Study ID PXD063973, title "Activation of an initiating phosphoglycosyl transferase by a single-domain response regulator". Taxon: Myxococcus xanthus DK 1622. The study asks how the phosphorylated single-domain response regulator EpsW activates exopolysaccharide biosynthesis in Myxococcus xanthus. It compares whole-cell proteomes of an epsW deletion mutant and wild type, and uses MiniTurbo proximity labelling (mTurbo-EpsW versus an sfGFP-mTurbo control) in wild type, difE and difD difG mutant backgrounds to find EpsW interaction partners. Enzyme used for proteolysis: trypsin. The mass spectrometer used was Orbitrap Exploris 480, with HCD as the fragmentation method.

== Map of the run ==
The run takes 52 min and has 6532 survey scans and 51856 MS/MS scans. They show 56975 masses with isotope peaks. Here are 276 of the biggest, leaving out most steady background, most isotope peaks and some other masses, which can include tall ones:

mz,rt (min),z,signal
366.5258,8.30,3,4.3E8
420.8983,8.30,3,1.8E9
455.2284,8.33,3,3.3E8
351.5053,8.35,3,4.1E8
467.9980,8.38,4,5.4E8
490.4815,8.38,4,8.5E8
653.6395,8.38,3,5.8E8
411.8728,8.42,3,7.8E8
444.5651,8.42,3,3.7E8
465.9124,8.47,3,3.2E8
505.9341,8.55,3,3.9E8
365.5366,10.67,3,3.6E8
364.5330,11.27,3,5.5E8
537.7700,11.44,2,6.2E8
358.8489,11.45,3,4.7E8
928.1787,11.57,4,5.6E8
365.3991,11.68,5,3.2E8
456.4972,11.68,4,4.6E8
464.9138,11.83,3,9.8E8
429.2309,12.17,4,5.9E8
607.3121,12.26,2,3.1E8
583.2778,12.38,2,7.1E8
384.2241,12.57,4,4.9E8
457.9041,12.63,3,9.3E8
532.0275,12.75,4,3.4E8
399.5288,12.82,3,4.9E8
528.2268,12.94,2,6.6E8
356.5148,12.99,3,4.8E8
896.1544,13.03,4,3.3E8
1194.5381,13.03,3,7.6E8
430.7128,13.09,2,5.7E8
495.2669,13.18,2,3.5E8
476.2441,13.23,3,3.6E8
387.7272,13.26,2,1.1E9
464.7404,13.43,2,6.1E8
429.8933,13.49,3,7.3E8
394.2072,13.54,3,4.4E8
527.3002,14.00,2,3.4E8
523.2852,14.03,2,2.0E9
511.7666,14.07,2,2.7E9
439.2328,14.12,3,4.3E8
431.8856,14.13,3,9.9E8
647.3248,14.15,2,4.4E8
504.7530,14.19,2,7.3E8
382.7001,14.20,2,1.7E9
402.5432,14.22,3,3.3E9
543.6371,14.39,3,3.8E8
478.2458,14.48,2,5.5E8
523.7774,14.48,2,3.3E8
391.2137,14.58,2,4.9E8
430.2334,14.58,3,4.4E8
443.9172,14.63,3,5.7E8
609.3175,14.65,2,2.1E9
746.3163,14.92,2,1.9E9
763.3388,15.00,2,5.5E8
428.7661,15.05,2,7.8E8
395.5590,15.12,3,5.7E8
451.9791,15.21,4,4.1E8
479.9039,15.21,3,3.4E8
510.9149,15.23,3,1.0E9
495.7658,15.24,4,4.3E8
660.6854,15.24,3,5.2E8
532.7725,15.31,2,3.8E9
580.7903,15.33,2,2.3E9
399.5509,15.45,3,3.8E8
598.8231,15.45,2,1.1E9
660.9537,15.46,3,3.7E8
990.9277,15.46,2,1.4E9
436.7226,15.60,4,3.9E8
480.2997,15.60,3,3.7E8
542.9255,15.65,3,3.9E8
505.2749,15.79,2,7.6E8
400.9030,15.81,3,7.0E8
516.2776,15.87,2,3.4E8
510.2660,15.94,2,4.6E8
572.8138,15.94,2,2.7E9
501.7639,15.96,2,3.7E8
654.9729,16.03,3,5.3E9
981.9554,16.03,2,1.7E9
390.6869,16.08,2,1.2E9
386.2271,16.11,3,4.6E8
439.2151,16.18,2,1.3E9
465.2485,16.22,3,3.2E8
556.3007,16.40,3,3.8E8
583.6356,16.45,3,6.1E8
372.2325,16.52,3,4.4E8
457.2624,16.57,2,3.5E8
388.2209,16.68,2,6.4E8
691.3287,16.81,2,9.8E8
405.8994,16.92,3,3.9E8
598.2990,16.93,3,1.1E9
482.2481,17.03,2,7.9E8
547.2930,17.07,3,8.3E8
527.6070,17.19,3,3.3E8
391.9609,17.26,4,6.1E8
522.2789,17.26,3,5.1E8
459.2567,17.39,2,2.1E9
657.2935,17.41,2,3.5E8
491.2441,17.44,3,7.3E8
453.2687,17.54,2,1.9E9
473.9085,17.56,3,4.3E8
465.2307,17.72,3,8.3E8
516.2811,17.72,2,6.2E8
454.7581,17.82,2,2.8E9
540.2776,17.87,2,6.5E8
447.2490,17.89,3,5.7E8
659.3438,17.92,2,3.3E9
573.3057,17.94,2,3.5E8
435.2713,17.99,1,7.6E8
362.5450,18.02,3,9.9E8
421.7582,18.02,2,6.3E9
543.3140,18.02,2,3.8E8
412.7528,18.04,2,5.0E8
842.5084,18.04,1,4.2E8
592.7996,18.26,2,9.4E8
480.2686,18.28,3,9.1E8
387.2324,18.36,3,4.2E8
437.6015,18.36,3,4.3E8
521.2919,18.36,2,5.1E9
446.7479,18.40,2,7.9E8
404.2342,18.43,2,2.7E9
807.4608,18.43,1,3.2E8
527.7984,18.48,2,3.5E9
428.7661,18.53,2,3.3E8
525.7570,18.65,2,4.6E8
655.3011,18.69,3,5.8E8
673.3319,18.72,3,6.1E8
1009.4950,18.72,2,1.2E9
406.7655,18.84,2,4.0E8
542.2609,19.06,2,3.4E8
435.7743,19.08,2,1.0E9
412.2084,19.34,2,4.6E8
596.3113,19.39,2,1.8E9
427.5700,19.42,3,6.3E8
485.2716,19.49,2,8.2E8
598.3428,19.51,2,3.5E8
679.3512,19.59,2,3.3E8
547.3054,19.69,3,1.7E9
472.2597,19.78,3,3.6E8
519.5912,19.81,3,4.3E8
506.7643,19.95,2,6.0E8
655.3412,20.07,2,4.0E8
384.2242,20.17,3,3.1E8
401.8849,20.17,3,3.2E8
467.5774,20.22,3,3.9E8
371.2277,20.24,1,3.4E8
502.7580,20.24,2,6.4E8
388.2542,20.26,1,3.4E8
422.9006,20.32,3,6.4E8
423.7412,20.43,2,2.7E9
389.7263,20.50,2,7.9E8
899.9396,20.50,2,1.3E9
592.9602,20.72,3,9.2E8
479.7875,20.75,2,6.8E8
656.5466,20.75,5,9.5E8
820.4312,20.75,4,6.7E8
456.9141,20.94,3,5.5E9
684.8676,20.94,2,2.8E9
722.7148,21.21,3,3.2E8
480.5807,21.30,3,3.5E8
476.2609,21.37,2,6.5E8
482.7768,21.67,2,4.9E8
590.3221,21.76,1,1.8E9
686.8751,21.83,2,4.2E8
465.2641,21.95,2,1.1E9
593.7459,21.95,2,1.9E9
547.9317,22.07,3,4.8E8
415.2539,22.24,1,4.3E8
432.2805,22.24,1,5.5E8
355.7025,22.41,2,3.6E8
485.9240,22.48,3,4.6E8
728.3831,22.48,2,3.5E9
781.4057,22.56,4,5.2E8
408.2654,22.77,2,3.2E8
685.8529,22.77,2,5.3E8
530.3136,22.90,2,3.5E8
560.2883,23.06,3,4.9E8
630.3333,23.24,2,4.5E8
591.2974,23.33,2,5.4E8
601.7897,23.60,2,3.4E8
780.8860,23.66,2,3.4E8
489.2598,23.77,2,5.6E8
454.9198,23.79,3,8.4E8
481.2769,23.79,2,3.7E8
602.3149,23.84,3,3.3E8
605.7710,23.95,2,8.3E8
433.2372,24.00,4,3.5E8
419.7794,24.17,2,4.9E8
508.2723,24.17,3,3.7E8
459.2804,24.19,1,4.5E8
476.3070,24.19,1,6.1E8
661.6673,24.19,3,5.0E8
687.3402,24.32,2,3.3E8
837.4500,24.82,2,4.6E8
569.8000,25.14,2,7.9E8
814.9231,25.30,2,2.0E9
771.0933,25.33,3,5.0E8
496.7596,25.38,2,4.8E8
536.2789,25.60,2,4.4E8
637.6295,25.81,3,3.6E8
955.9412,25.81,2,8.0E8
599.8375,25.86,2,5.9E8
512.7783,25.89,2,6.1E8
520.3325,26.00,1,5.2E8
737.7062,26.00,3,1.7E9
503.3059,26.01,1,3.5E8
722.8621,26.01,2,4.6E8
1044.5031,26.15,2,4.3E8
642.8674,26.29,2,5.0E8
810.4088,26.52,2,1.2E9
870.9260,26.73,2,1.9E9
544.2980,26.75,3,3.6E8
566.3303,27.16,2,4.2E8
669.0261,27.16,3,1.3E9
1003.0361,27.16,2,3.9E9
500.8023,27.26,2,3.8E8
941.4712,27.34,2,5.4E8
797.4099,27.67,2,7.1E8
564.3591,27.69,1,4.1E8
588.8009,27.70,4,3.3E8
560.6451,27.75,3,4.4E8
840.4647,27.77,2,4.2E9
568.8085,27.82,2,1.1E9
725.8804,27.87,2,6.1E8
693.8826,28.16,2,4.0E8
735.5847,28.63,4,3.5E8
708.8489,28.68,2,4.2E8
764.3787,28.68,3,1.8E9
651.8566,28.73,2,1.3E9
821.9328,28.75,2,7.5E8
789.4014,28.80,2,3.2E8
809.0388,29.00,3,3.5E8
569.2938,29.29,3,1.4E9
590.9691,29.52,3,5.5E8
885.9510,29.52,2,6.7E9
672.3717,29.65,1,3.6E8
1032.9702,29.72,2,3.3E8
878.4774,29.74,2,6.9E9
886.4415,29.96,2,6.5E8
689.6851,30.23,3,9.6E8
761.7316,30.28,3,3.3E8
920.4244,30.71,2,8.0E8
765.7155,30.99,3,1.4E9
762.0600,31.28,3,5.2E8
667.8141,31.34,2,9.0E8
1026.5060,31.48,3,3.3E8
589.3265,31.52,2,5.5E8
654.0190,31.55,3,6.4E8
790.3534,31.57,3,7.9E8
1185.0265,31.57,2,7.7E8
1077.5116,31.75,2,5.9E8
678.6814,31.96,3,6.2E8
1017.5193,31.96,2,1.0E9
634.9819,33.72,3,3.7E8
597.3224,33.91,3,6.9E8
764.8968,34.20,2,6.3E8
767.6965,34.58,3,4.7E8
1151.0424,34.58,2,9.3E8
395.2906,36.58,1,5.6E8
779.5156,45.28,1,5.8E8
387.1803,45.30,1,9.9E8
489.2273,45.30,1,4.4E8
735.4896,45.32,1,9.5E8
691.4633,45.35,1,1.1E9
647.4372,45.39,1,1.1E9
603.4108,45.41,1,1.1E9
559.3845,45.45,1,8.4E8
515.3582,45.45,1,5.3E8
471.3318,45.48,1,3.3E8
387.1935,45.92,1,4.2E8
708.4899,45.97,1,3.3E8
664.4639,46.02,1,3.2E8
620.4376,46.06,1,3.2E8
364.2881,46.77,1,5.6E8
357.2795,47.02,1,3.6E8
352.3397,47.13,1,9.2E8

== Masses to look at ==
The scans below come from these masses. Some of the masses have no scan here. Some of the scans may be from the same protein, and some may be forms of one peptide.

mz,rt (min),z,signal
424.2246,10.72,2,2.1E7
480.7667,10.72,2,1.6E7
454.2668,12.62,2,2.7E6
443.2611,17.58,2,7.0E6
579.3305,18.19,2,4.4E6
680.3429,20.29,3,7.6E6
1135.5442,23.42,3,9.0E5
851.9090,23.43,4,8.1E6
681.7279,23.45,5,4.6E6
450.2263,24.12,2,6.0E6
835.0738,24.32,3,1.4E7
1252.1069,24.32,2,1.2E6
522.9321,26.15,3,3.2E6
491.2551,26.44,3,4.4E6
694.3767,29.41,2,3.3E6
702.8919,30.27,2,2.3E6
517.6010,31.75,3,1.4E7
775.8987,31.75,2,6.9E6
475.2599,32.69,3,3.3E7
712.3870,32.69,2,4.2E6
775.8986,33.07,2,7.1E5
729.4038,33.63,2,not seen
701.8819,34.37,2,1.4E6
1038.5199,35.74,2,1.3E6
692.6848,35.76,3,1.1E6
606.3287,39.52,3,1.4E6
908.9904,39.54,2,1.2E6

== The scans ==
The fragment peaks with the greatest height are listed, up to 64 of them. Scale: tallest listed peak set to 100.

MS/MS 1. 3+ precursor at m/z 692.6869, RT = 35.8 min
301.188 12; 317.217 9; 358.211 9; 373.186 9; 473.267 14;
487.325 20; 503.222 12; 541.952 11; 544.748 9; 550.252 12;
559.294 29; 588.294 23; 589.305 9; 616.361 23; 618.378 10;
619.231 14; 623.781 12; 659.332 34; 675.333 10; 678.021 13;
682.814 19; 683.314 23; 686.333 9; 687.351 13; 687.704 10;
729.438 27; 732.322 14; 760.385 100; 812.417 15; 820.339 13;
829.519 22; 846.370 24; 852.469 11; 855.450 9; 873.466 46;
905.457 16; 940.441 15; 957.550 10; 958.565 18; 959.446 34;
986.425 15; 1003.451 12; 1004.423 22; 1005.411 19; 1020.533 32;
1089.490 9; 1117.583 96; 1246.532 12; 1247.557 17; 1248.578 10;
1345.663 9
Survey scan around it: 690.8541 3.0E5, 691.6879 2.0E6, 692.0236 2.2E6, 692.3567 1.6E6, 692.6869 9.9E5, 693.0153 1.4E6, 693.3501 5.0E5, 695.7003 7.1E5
Top candidate: AAMETDINLPFLTADATGPK (0.90)
Fragment annotation:
mz,ion
301.188,y3
358.211,internal LPF
473.267,y5
559.294,y11²⁺
588.294,y6
619.231,b6
659.332,y7
732.322,b7
760.385,y8
846.370,b8
855.450,y9-H2O
873.466,y9
959.446,b9
1020.533,y10
1117.583,y11

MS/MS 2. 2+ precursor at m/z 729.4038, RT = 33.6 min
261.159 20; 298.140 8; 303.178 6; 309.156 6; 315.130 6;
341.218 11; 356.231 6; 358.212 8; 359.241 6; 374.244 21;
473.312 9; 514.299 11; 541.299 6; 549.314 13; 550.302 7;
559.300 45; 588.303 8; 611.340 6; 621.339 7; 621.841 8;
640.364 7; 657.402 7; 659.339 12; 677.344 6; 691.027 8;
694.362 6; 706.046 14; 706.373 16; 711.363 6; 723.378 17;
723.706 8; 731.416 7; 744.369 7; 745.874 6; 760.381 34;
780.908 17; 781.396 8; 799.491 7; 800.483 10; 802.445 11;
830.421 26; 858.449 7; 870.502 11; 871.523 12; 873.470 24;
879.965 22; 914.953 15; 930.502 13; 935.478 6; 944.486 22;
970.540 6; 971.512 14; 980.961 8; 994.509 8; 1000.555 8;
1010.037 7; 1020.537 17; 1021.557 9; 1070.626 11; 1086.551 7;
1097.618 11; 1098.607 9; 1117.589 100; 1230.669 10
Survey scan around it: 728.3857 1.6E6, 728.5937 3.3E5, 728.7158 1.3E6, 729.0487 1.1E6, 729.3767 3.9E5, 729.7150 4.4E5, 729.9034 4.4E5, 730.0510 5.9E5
Compared with scan 1, the neutral mass is about 618.25 Da lighter. The peaks in common include scan 1's y6, y7, y8, y9, y10, y11 and y11²⁺.
Top candidate: INLPFLTADATGPK (0.99)
Fragment annotation:
mz,ion
341.218,b3
358.212,internal LPF
550.302,y11-H2O²⁺
559.300,y11²⁺
588.303,y6
659.339,y7
760.381,y8
870.502,b8
873.470,y9
1020.537,y10
1117.589,y11
1230.669,y12

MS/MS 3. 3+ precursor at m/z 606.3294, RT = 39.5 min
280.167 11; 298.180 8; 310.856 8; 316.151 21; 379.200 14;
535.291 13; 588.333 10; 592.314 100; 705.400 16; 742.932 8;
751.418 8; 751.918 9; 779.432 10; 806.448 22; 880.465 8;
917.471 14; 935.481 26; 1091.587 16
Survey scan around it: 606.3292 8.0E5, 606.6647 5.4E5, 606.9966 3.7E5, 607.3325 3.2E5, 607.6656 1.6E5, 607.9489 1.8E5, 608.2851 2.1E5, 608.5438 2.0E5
Top candidate: DVTPLSLGVETLGGVMTK (0.90)
Fragment annotation:
mz,ion
316.151,b3
379.200,y3
535.291,y5
592.314,y6
705.400,y7
751.418,y15²⁺
751.918,y15²⁺ isotope
806.448,y8
917.471,y9-H2O
935.481,y9
1091.587,y11

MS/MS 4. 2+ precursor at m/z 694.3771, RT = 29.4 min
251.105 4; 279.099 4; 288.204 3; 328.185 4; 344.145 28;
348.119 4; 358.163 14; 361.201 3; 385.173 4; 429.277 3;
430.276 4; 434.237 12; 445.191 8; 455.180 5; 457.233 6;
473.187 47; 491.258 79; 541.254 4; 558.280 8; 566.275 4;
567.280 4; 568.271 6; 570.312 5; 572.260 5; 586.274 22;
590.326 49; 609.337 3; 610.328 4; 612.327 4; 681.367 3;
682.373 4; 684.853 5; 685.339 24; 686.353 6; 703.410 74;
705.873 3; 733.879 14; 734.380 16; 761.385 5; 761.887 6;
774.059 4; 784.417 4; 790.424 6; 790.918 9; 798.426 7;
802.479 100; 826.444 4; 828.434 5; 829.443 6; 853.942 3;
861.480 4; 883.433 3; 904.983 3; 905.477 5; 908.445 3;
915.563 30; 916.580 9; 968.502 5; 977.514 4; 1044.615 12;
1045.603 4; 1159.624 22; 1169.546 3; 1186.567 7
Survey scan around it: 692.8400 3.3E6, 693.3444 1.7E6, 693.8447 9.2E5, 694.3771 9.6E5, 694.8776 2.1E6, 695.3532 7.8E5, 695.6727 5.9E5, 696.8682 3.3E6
Top candidate: DLN(deam)EIVLVGGTTR (0.99)
Fragment annotation:
mz,ion
344.145,b3
358.163,internal LN(deam)E
434.237,y4
445.191,a4
455.180,b4-H2O
457.233,internal N(deam)EIV
473.187,b4
491.258,y5
558.280,a5
586.274,b5
590.326,y6
685.339,b6
703.410,y7
798.426,b7
802.479,y8
915.563,y9
1044.615,y10
1159.624,y11

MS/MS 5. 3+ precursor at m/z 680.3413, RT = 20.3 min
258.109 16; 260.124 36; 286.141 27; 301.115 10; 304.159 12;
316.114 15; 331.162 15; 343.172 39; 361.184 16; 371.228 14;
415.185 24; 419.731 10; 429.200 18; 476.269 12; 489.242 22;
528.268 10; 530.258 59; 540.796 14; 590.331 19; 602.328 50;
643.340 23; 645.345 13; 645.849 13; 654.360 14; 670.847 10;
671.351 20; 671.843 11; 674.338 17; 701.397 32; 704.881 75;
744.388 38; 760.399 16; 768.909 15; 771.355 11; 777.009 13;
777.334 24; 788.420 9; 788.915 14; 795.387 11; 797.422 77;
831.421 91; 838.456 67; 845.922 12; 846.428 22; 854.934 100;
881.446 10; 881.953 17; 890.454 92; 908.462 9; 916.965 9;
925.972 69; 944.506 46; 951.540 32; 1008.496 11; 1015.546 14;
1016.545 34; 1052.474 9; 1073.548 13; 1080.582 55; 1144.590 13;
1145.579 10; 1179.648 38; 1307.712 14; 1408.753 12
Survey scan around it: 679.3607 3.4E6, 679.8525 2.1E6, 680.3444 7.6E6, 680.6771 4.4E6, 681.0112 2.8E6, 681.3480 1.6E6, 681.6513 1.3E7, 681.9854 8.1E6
Top candidate: STAADGQTQVEIHVLQGER (0.99)
Fragment annotation:
mz,ion
258.109,internal AAD
260.124,b3
301.115,internal DGQ
304.159,y2
331.162,b4
343.172,y3-H2O
361.184,y3
419.731,y7²⁺
476.269,y8²⁺
489.242,y4
540.796,y9²⁺
590.331,y10²⁺
602.328,y5
645.345,y11-H2O²⁺
645.849,y11-NH3²⁺
654.360,y11²⁺
674.338,precursor-H2O³⁺
701.397,y6
704.881,y12²⁺
760.399,y13-NH3²⁺
768.909,y13²⁺
788.420,y14-H2O²⁺
788.915,y14-NH3²⁺
797.422,y14²⁺
831.421,b16-NH3²⁺
838.456,y7
845.922,y15-H2O²⁺
846.428,y15-NH3²⁺
854.934,y15²⁺
881.446,y16-H2O²⁺
881.953,y16-H2O²⁺ isotope
890.454,y16²⁺
916.965,y17-H2O²⁺
925.972,y17²⁺
951.540,y8
1080.582,y9
1179.648,y10
1307.712,y11
1408.753,y12

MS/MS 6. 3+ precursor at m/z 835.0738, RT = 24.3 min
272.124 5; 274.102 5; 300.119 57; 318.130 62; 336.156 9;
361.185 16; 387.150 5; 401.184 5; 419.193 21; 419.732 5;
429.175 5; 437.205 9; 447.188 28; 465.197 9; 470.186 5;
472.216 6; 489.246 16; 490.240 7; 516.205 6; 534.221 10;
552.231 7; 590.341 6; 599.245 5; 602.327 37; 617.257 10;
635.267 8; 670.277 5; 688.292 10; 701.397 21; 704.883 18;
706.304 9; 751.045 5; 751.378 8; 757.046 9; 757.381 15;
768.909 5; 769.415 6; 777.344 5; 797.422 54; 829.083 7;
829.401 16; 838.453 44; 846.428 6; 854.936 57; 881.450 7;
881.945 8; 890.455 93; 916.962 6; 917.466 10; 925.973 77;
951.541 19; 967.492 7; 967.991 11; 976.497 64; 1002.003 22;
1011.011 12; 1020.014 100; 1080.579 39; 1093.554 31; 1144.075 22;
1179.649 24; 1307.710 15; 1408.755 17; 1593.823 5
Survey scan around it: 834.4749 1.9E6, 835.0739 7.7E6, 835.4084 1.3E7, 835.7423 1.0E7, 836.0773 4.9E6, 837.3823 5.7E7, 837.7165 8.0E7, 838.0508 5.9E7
Against scan 5, this peptide measures about 464.20 Da heavier. Shared peaks include that scan's y11, y12, y12²⁺, y13²⁺, y14²⁺, y15²⁺, y16²⁺ and y17²⁺.
Top candidate: SETFSTAADGQTQVEIHVLQGER (0.99)
Fragment annotation:
mz,ion
300.119,b3-H2O
318.130,b3
336.156,internal TFS
361.185,y3
419.732,y7²⁺
437.205,a4
447.188,b4-H2O
465.197,b4
472.216,y4-NH3
489.246,y4
534.221,b5-H2O
552.231,b5
602.327,y5
635.267,b6-H2O
701.397,y6
704.883,y12²⁺
706.304,b7-H2O
768.909,y13²⁺
769.415,y13²⁺ isotope
777.344,b8-H2O
797.422,y14²⁺
829.401,precursor-NH3³⁺
838.453,y7
846.428,y15-NH3²⁺
854.936,y15²⁺
881.450,y16-H2O²⁺
881.945,y16-NH3²⁺
890.455,y16²⁺
916.962,y17-H2O²⁺
917.466,y17-NH3²⁺
925.973,y17²⁺
951.541,y8
967.492,y18-H2O²⁺
967.991,y18-NH3²⁺
976.497,y18²⁺
1011.011,y19-H2O²⁺
1020.014,y19²⁺
1080.579,y9
1093.554,y20²⁺
1144.075,y21²⁺
1179.649,y10
1307.710,y11
1408.755,y12
1593.823,y14

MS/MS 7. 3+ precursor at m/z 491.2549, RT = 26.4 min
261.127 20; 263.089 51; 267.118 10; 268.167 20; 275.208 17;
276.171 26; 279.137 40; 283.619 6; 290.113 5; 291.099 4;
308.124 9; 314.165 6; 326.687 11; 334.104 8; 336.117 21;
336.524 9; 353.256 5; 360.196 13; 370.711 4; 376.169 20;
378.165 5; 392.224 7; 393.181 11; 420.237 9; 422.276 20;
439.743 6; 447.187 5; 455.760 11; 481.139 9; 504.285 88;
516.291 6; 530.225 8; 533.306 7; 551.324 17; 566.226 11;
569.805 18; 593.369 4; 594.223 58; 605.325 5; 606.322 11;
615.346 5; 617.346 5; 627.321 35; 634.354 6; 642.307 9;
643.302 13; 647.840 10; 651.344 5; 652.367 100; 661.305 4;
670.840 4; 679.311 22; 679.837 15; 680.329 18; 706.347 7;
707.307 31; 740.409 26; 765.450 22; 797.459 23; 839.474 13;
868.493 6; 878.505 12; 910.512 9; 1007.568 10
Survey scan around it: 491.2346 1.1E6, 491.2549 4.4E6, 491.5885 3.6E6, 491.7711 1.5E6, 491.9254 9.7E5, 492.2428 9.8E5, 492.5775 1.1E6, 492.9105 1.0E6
Top candidate: IM(ox)DW(diox)LITEFKK (0.85)
Fragment annotation:
mz,ion
261.127,b2
275.208,y2
326.687,y5²⁺
378.165,internal TEF
422.276,y3
447.187,internal DW(diox)L
481.139,internal M(ox)DW(diox)
530.225,b4-CH4SO
533.306,y4-H2O
551.324,y4
566.226,a4
594.223,b4
606.322,y9²⁺
634.354,y5-H2O
647.840,y10-CH4SO²⁺
652.367,y5
679.311,a5
679.837,y10²⁺
707.307,b5
765.450,y6

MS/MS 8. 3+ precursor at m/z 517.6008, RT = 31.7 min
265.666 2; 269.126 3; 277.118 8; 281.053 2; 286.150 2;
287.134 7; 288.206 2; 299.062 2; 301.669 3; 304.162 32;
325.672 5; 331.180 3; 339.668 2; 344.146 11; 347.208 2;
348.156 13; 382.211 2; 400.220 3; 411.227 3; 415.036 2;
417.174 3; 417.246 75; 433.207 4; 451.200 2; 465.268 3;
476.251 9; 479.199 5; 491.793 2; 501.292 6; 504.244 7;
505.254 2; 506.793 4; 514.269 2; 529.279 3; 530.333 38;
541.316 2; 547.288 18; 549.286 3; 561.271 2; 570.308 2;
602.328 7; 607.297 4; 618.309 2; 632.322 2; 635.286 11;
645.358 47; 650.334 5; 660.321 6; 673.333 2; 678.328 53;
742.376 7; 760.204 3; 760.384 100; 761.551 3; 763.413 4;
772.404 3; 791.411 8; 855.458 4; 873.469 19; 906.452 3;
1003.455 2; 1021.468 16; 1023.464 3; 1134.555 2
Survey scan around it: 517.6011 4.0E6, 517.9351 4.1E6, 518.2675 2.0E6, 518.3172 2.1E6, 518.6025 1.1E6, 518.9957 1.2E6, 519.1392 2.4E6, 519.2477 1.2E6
Top candidate: AKFEAMIDDLIER (0.99)
Fragment annotation:
mz,ion
265.666,y4²⁺
277.118,internal FE
286.150,y2-H2O
287.134,y2-NH3
304.162,y2
339.668,b6²⁺
344.146,internal IDD
347.208,b3
348.156,internal FEA
400.220,y3-NH3
417.246,y3
476.251,b4
479.199,internal FEAM
529.279,b5-H2O
530.333,y4
547.288,b5
645.358,y5
650.334,a6
660.321,b6-H2O
678.328,b6
742.376,y6-H2O
760.384,y6
763.413,a7
791.411,b7
855.458,y7-H2O
873.469,y7
1003.455,b9-H2O
1021.468,b9
1134.555,b10

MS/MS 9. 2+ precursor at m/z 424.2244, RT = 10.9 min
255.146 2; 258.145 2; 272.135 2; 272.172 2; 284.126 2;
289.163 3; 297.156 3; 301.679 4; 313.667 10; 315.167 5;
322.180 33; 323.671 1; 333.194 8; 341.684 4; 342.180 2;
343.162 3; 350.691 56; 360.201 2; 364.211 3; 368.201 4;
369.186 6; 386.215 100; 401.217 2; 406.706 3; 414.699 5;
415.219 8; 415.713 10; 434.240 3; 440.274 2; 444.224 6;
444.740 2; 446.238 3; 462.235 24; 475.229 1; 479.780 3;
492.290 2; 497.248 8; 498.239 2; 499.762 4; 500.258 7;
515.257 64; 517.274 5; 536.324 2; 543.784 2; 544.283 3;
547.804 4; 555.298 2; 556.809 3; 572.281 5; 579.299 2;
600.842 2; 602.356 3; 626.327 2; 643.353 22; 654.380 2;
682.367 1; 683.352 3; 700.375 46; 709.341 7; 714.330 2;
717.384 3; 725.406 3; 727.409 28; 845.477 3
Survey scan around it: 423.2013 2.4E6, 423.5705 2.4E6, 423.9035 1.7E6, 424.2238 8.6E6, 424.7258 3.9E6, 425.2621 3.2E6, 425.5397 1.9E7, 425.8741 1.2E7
Top candidate: FGKEPNR (0.99)
Fragment annotation:
mz,ion
258.145,internal KE
272.135,y2-NH3
289.163,y2
297.156,internal GKE-H2O
313.667,y5-NH3²⁺
315.167,internal GKE
322.180,y5²⁺
333.194,b3
341.684,y6-H2O²⁺
342.180,y6-NH3²⁺
350.691,y6²⁺
369.186,y3-NH3
386.215,y3
415.219,precursor-H2O²⁺
415.713,precursor-NH3²⁺
434.240,a4
444.224,b4-H2O
462.235,b4
497.248,y4-H2O
515.257,y4
626.327,y5-NH3
643.353,y5
682.367,y6-H2O
683.352,y6-NH3
700.375,y6

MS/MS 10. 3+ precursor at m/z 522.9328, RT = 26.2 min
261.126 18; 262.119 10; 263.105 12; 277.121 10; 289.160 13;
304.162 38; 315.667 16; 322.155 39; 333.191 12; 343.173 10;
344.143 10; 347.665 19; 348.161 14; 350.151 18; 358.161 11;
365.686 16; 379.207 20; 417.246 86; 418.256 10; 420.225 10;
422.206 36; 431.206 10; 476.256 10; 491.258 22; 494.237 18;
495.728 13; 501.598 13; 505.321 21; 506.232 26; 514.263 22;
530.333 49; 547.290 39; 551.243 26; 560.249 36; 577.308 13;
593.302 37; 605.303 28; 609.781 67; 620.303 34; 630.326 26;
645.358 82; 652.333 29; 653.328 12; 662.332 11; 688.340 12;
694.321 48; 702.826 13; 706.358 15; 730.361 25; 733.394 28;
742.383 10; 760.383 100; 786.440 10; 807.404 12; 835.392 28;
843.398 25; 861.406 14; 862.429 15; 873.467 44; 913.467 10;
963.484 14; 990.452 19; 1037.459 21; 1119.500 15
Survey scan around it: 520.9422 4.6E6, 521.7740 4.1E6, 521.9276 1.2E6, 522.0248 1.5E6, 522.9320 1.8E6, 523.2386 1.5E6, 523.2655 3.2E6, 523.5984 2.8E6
Relative to scan 8, the neutral mass is about 16.00 Da heavier. Recurring here: that scan's b4, b5, y2, y3, y4, y5, y6 and y7. Moved by the same mass, divided by the ion's charge: that scan's b6 to 694.321, b6²⁺ to 347.665, b7 to 807.404, b9 to 1037.459.
Top candidate: AKFEAM(ox)IDDLIER (0.99)
Fragment annotation:
mz,ion
304.162,y2
344.143,internal IDD
347.665,b6²⁺
417.246,y3
476.256,b4
501.598,precursor-CH4SO³⁺
530.333,y4
547.290,b5
630.326,b6-CH4SO
645.358,y5
694.321,b6
742.383,y6-H2O
760.383,y6
807.404,b7
873.467,y7
1037.459,b9
Probable second peptide in the scan: YWVEEMHVDGFR (3+, m/z 523.24): b2 350.151, y3 379.207, y4 494.237, y5 593.302, y6 730.361, y7 861.406, y8 990.452

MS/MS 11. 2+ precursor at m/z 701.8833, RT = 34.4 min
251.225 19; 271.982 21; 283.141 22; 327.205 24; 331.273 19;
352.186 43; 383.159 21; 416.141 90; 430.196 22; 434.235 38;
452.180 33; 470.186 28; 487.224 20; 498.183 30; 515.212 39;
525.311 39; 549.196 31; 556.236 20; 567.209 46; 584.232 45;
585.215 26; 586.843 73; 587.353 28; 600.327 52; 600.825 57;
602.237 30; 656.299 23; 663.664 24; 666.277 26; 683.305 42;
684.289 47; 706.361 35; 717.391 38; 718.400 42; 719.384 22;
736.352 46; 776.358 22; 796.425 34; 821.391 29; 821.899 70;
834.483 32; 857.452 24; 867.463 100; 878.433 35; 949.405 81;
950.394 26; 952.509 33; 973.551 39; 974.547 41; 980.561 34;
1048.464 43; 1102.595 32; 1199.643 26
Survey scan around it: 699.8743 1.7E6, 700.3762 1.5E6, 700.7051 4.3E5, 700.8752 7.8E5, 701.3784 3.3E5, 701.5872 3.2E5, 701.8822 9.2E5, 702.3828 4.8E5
Top candidate: IVNEPTAAALAYGL (0.75); or LVNEPTAAALAYGL (0.10)
Fragment annotation under the best match:
mz,ion
327.205,b3
352.186,y3
796.425,b8
867.463,b9

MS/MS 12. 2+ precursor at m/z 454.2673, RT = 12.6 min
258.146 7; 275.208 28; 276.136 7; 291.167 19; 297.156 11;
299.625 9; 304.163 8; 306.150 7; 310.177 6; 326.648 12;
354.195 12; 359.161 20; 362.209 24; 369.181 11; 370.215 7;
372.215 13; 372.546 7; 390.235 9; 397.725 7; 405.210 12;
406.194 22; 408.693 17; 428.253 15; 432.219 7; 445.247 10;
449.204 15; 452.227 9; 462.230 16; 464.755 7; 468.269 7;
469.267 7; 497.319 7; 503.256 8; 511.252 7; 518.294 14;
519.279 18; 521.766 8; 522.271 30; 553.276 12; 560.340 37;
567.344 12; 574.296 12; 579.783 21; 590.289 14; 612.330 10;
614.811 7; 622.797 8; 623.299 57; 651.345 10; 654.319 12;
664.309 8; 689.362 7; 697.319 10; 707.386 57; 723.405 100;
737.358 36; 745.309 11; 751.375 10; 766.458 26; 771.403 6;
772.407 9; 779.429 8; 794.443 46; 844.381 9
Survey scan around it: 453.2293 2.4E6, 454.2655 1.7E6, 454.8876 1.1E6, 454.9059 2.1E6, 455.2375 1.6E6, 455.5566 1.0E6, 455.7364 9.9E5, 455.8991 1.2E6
Top candidate: LAYGLDKK (0.99)
Fragment annotation:
mz,ion
275.208,y2
362.209,y6²⁺
390.235,y3
397.725,y7²⁺
405.210,b4
449.204,internal YGLD
518.294,b5
560.340,y5
723.405,y6
794.443,y7

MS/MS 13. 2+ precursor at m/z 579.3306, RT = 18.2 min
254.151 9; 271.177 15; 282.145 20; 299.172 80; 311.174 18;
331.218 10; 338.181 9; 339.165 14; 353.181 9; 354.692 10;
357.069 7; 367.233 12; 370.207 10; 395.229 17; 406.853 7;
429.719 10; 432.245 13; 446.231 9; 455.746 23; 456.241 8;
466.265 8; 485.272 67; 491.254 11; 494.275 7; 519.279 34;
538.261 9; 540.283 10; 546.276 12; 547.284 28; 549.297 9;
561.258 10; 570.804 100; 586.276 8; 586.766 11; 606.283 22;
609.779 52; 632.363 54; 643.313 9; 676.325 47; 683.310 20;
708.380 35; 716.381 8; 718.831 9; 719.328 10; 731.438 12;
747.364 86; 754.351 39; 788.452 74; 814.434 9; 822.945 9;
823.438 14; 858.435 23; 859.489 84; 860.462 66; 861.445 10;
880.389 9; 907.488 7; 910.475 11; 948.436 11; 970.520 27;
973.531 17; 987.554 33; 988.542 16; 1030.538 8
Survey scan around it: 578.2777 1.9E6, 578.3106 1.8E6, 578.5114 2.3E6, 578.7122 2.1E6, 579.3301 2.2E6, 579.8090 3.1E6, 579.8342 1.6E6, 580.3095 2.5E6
Top candidate: AVQAGVLSGEVK (0.99)
Fragment annotation:
mz,ion
271.177,a3
282.145,b3-NH3
299.172,b3
353.181,b4-NH3
370.207,b4
432.245,y4
485.272,y10-H2O²⁺
494.275,y10²⁺
519.279,y5
632.363,y6
731.438,y7
788.452,y8
859.489,y9
970.520,y10-NH3
987.554,y10

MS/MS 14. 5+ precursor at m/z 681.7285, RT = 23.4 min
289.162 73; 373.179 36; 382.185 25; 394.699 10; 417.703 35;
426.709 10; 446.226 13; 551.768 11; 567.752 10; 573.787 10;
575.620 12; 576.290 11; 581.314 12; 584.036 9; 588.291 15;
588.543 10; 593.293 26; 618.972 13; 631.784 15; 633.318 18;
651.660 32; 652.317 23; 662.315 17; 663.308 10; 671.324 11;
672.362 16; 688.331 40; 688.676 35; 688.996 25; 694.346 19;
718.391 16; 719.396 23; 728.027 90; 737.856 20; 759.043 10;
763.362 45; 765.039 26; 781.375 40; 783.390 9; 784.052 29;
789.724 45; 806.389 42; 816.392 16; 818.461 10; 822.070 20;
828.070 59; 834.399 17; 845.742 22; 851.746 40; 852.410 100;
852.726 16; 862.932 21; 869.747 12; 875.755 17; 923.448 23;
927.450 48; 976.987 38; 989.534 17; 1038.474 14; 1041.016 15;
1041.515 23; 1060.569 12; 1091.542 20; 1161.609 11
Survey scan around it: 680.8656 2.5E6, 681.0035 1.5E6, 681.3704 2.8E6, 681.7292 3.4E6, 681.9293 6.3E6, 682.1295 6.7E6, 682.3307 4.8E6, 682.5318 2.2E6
Top candidate: KSETFSTAADGQTQVEIHVLQGEREMAGDNR (0.99)
Fragment annotation:
mz,ion
289.162,y2
382.185,b7-H2O²⁺
417.703,b8-H2O²⁺
426.709,b8²⁺
446.226,b4
567.752,y10²⁺
575.620,y15³⁺
593.293,b5
631.784,y11²⁺
651.660,y17³⁺
662.315,b6-H2O
663.308,b6-NH3
688.331,y12²⁺
694.346,y18³⁺
728.027,y19³⁺
737.856,y13²⁺
763.362,b7-H2O
781.375,b7
789.724,y21³⁺
806.389,y14²⁺
828.070,y22³⁺
834.399,b8-H2O
851.746,y23³⁺
852.410,b8
862.932,y15²⁺
923.448,b9
927.450,y16²⁺
976.987,y17²⁺
1038.474,b10
1041.016,y18²⁺
1041.515,y18²⁺ isotope
1091.542,y19²⁺

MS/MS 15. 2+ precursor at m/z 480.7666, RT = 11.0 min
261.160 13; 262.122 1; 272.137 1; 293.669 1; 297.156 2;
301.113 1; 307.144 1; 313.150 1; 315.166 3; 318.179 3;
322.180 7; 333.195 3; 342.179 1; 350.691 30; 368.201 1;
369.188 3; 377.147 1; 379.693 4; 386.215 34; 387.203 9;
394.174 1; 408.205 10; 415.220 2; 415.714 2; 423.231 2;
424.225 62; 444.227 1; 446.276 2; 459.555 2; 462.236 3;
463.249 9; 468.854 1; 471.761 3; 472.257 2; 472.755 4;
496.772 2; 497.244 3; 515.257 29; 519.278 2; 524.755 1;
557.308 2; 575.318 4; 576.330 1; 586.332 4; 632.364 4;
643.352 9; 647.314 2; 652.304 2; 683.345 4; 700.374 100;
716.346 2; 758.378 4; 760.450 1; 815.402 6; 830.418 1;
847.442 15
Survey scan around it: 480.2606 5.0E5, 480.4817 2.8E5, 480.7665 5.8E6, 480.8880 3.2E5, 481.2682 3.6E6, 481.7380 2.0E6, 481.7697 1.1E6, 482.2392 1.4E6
Relative to scan 9, the neutral mass is about 113.08 Da heavier. The two peak together, so the shorter may have broken off the longer in the ion source. Recurring here: scan 9's y3, y4, y5, y5²⁺, y6 and y6²⁺. Moved by the same mass: scan 9's b3 to 446.276 (b4 here), b4 to 575.318 (b5 here).
Top candidate: LFGKEPNR (0.99)
Fragment annotation:
mz,ion
261.160,b2
272.137,y2-NH3
297.156,internal GKE-H2O
315.166,internal GKE
318.179,b3
322.180,y5²⁺
333.195,internal FGK
342.179,y6-NH3²⁺
350.691,y6²⁺
369.188,y3-NH3
386.215,y3
415.220,y7-H2O²⁺
415.714,y7-NH3²⁺
424.225,y7²⁺
446.276,b4
462.236,internal FGKE
471.761,precursor-H2O²⁺
472.257,precursor-NH3²⁺
497.244,y4-H2O
515.257,y4
557.308,b5-H2O
575.318,b5
643.352,y5
683.345,y6-NH3
700.374,y6
830.418,y7-NH3
847.442,y7

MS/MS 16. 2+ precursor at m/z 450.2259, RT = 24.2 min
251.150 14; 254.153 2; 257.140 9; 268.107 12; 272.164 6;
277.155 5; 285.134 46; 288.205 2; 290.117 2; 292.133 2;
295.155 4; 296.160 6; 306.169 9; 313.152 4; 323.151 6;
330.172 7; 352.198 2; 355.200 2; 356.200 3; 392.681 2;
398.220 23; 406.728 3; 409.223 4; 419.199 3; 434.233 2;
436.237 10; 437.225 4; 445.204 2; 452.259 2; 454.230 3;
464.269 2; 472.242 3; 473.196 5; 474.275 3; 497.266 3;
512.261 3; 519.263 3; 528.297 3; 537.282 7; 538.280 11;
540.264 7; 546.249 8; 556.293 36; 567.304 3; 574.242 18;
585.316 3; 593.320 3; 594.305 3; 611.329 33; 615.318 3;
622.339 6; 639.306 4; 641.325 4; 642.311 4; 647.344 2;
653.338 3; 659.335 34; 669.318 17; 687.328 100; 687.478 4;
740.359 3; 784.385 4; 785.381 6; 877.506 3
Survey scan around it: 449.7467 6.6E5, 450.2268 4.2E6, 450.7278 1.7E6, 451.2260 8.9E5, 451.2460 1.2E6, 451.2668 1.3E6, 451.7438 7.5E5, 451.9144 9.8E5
Top candidate: FHLTGMPP (0.95)
Fragment annotation:
mz,ion
251.150,internal HL
257.140,a2
285.134,b2
290.117,internal TGM
352.198,internal HLT
398.220,b3
409.223,internal HLTG
528.297,a5
538.280,b5-H2O
556.293,b5
615.318,y6
659.335,a6
669.318,b6-H2O
687.328,b6
784.385,b7

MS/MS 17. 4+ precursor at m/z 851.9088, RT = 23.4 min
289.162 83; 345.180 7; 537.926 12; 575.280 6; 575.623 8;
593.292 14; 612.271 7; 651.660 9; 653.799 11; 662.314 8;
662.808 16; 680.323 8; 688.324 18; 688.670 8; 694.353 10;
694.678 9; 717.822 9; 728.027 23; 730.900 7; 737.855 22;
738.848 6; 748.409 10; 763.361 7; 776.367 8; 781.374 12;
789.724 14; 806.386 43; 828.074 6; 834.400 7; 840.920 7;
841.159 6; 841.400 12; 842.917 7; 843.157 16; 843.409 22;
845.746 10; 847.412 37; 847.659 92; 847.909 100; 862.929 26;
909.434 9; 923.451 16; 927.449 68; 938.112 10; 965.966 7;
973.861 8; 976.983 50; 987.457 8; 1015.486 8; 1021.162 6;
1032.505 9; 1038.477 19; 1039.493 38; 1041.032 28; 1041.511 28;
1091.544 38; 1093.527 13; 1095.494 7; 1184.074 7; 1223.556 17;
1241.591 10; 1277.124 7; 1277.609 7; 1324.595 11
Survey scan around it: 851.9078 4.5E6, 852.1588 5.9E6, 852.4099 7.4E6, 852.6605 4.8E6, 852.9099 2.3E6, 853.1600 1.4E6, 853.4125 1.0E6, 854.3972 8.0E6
Same neutral mass as scan 14, in a different charge state and at about the same time. Recurring here: scan 14's y16²⁺, y17²⁺, y17³⁺, y18³⁺, y19²⁺, y19³⁺, y21³⁺ and y22³⁺.
Top candidate: KSETFSTAADGQTQVEIHVLQGEREMAGDNR (0.99)
Fragment annotation:
mz,ion
289.162,y2
345.180,b3
537.926,y14³⁺
575.280,b5-H2O
575.623,y15³⁺
593.292,b5
612.271,b12²⁺
651.660,y17³⁺
653.799,b13-H2O²⁺
662.314,b6-H2O
662.808,b13²⁺
680.323,b6
688.324,y12²⁺
694.353,y18³⁺
717.822,b14-H2O²⁺
728.027,y19³⁺
737.855,y13²⁺
763.361,b7-H2O
776.367,b15²⁺
781.374,b7
789.724,y21³⁺
806.386,y14²⁺
828.074,y22³⁺
834.400,b8-H2O
847.412,precursor-H2O⁴⁺
847.659,precursor-NH3⁴⁺
847.909,precursor-NH3⁴⁺ isotope
862.929,y15²⁺
923.451,b9
927.449,y16²⁺
938.112,y26³⁺
965.966,b18²⁺
976.983,y17²⁺
1015.486,b19²⁺
1032.505,y18-NH3²⁺
1038.477,b10
1039.493,b29³⁺
1091.544,y19²⁺
1095.494,b11
1184.074,y21²⁺
1223.556,b12
1241.591,y22²⁺
1277.124,y23²⁺
1324.595,b13

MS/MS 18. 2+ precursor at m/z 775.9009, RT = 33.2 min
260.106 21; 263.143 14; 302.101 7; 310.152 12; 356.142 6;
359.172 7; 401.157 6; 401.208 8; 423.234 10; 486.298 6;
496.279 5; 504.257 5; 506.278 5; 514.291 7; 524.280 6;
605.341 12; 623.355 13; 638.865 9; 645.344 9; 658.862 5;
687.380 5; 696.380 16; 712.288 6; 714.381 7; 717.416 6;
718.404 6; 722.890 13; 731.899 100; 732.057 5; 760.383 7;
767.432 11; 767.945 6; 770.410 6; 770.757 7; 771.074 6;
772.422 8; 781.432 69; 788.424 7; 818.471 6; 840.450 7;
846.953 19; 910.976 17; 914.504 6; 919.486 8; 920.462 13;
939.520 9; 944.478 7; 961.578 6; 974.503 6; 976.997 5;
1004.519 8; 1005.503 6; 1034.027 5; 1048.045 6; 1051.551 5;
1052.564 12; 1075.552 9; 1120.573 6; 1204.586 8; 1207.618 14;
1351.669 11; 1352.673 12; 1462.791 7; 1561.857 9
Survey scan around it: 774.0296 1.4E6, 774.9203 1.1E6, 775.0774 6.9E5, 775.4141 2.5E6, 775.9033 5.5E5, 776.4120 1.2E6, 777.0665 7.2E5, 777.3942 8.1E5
Top candidate: AKFEAMIDDLIER (0.90)
Fragment annotation:
mz,ion
645.344,y5
760.383,y6
1004.519,y8
1075.552,y9
1204.586,y10
1351.669,y11
1352.673,y11 isotope

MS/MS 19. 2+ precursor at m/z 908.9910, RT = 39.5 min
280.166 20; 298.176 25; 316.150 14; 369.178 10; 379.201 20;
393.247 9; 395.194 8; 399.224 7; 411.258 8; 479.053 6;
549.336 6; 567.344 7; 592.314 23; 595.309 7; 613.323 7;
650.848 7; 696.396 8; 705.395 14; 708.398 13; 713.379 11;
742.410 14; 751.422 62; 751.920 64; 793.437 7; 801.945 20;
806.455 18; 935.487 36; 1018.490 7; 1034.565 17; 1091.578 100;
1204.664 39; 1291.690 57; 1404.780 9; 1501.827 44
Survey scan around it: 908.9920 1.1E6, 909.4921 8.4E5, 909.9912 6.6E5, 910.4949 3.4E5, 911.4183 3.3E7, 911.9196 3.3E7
Same neutral mass as scan 3, at another charge and at about the same time. Recurring here: that scan's b3, y3, y6, y7, y8, y9, y11 and y15²⁺.
Top candidate: DVTPLSLGVETLGGVMTK (0.99)
Fragment annotation:
mz,ion
280.166,internal VTP-H2O
298.176,internal VTP
316.150,b3
379.201,y3
395.194,b4-H2O
399.224,internal TPLS
411.258,internal VTPL
592.314,y6
595.309,b6-H2O
613.323,b6
705.395,y7
708.398,b7-H2O
742.410,y15-H2O²⁺
751.422,y15²⁺
751.920,y15²⁺ isotope
793.437,y16-NH3²⁺
801.945,y16²⁺
806.455,y8
935.487,y9
1034.565,y10
1091.578,y11
1204.664,y12
1291.690,y13
1404.780,y14
1501.827,y15

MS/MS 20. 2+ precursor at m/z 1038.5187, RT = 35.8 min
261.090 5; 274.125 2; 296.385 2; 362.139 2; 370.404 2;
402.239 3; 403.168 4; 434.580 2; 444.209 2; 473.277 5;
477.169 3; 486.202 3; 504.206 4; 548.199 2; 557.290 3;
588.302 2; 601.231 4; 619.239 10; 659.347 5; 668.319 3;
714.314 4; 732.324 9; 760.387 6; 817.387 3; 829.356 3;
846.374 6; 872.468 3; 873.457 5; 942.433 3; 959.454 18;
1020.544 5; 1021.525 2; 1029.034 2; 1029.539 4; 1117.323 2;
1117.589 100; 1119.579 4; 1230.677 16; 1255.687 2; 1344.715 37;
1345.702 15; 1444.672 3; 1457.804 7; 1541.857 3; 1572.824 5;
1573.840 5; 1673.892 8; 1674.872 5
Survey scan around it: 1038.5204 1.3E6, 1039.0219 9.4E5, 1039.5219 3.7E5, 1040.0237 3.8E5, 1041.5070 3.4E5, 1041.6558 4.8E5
Same neutral mass as scan 1, at another charge and at about the same time. Shared peaks include that scan's b9, y5, y6, y7, y8, y9, y10 and y11.
Top candidate: AAMETDINLPFLTADATGPK (0.99)
Fragment annotation:
mz,ion
261.090,internal ME
274.125,b3
362.139,internal MET
402.239,y4
403.168,b4
444.209,internal TDIN
473.277,y5
477.169,internal METD
486.202,b5-H2O
504.206,b5
588.302,y6
601.231,b6-H2O
619.239,b6
659.347,y7
714.314,b7-H2O
732.324,b7
760.387,y8
846.374,b8
873.457,y9
942.433,b9-NH3
959.454,b9
1020.544,y10
1117.589,y11
1230.677,y12
1344.715,y13
1457.804,y14
1572.824,y15
1573.840,y15 isotope
1673.892,y16

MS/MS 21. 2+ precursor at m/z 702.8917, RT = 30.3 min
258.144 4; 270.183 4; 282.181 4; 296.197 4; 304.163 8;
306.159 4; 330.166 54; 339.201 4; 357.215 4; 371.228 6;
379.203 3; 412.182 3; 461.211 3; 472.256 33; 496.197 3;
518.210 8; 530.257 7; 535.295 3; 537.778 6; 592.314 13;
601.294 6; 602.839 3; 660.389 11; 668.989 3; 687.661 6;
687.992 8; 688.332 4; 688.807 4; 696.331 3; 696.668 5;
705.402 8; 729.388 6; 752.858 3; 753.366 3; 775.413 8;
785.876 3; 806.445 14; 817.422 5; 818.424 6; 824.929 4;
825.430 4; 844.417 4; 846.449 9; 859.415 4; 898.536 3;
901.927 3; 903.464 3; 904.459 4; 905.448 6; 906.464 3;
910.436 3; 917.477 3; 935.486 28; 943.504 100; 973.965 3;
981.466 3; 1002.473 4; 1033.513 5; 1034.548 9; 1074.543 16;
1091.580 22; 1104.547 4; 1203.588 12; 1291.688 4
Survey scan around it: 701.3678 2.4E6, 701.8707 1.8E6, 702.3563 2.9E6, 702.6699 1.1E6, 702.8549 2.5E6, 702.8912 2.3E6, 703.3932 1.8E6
Compared with scan 3, this peptide measures about 412.20 Da lighter. Recurring here: that scan's y3, y5, y6, y7, y8, y9 and y11.
Top candidate: LSLGVETLGGVMTK (0.99)
Fragment annotation:
mz,ion
258.144,internal SLG
270.183,internal LGV
296.197,b3-H2O
330.166,internal VET
357.215,internal SLGV
371.228,b4
379.203,y3
535.295,y5
537.778,y11-NH3²⁺
592.314,y6
602.839,y12²⁺
705.402,y7
806.445,y8
917.477,y9-H2O
935.486,y9
1034.548,y10
1074.543,y11-NH3
1091.580,y11
1291.688,y13

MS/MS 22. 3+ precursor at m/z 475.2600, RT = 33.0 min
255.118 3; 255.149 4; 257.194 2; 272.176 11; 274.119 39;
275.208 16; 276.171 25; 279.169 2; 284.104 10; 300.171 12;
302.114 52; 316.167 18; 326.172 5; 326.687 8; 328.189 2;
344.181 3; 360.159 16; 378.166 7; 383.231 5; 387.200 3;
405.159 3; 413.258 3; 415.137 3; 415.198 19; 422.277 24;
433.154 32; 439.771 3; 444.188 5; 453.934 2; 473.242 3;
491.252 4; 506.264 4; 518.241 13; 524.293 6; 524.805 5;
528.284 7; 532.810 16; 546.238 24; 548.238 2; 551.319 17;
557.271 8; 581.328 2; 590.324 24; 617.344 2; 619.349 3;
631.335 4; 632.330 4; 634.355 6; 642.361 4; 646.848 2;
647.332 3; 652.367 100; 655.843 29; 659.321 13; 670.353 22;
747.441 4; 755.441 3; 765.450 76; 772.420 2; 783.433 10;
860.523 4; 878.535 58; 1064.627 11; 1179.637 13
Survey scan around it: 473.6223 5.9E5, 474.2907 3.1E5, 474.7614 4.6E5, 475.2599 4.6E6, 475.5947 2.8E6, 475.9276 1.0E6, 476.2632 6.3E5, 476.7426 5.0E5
Compared with scan 7, the neutral mass is about 47.98 Da lighter. The peaks in common include scan 7's y2, y3, y4, y5, y5²⁺ and y6. Shifted by that mass, divided by the ion's charge: scan 7's b4 to 546.238, b5 to 659.321, y10²⁺ to 655.843.
Top candidate: IMDWLITEFKK (0.99)
Fragment annotation:
mz,ion
272.176,internal WL-CO
274.119,internal DW-CO
275.208,y2
276.171,internal FK
300.171,internal WL
302.114,internal DW
326.172,internal ITE-H2O
326.687,y5²⁺
344.181,internal ITE
360.159,b3
378.166,internal TEF
383.231,y6²⁺
413.258,internal WLI
415.198,internal DWL
422.277,y3
433.154,internal MDW
439.771,y7²⁺
491.252,internal ITEF
506.264,internal TEFK
518.241,a4
524.293,y8-NH3²⁺
528.284,internal DWLI
532.810,y8²⁺
546.238,b4
551.319,y4
590.324,y9²⁺
634.355,y5-H2O
647.332,y10-NH3²⁺
652.367,y5
655.843,y10²⁺
659.321,b5
747.441,y6-H2O
765.450,y6
860.523,y7-H2O
878.535,y7
1179.637,y9

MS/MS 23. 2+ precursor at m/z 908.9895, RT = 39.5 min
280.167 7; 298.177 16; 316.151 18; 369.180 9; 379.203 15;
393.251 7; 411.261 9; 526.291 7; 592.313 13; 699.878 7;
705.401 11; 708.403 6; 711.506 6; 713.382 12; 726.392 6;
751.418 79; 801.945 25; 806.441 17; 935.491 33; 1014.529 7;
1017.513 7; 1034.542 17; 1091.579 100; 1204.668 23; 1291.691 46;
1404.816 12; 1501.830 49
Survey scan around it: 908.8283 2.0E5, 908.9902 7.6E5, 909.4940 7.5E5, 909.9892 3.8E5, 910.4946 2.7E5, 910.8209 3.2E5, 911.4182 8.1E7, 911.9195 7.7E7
Same neutral mass as scan 3, at another charge and at about the same time. Recurring here: scan 3's b3, y3, y6, y7, y8, y9, y11 and y15²⁺.
Top candidate: DVTPLSLGVETLGGVMTK (0.99)
Fragment annotation:
mz,ion
280.167,internal VTP-H2O
298.177,internal VTP
316.151,b3
379.203,y3
411.261,internal VTPL
526.291,b5
592.313,y6
705.401,y7
708.403,b7-H2O
726.392,b7
751.418,y15²⁺
801.945,y16²⁺
806.441,y8
935.491,y9
1017.513,y10-NH3
1034.542,y10
1091.579,y11
1204.668,y12
1291.691,y13
1501.830,y15

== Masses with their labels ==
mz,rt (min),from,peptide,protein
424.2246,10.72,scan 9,FGKEPNR,dnaK
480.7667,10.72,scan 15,LFGKEPNR,dnaK
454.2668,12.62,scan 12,LAYGLDKK,dnaK
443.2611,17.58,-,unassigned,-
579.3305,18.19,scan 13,AVQAGVLSGEVK,dnaK
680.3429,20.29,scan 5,STAADGQTQVEIHVLQGER,dnaK
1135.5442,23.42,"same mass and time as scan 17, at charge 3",KSETFSTAADGQTQVEIHVLQGEREMAGDNR,dnaK
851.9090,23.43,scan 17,KSETFSTAADGQTQVEIHVLQGEREMAGDNR,dnaK
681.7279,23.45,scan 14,KSETFSTAADGQTQVEIHVLQGEREMAGDNR,dnaK
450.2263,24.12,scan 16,FHLTGMPP,dnaK
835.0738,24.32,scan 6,SETFSTAADGQTQVEIHVLQGER,dnaK
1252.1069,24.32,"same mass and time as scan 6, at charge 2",SETFSTAADGQTQVEIHVLQGER,dnaK
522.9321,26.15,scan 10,AKFEAM(ox)IDDLIER,dnaK
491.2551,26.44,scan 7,IM(ox)DW(diox)LITEFKK,dnaK
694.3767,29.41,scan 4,DLN(deam)EIVLVGGTTR,dnaK
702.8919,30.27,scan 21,LSLGVETLGGVMTK,dnaK
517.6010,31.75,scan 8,AKFEAMIDDLIER,dnaK
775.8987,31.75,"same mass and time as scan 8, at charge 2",AKFEAMIDDLIER,dnaK
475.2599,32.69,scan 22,IMDWLITEFKK,dnaK
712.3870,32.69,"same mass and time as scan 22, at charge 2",IMDWLITEFKK,dnaK
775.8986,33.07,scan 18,AKFEAMIDDLIER,dnaK
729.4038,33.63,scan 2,INLPFLTADATGPK,dnaK
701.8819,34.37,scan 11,IVNEPTAAALAYGL (I or L uncertain),dnaK
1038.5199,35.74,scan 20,AAMETDINLPFLTADATGPK,dnaK
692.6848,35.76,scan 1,AAMETDINLPFLTADATGPK,dnaK
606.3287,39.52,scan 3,DVTPLSLGVETLGGVMTK,dnaK
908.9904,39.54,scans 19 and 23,DVTPLSLGVETLGGVMTK,dnaK

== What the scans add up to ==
- Scans 1, 2, 3, 4, 5, 6, 7, 8, 9, 10, 11, 12, 13, 14, 15, 16, 17, 18, 19, 20, 21, 22 and 23: 16 peptides of Chaperone protein DnaK (dnaK, Q1D7I0). These scans cover residues 166-182, 229-239, 268-287, 296-308, 326-338, 349-356, 369-380, 386-403, 415-445 and 450-457 of its 636 residues.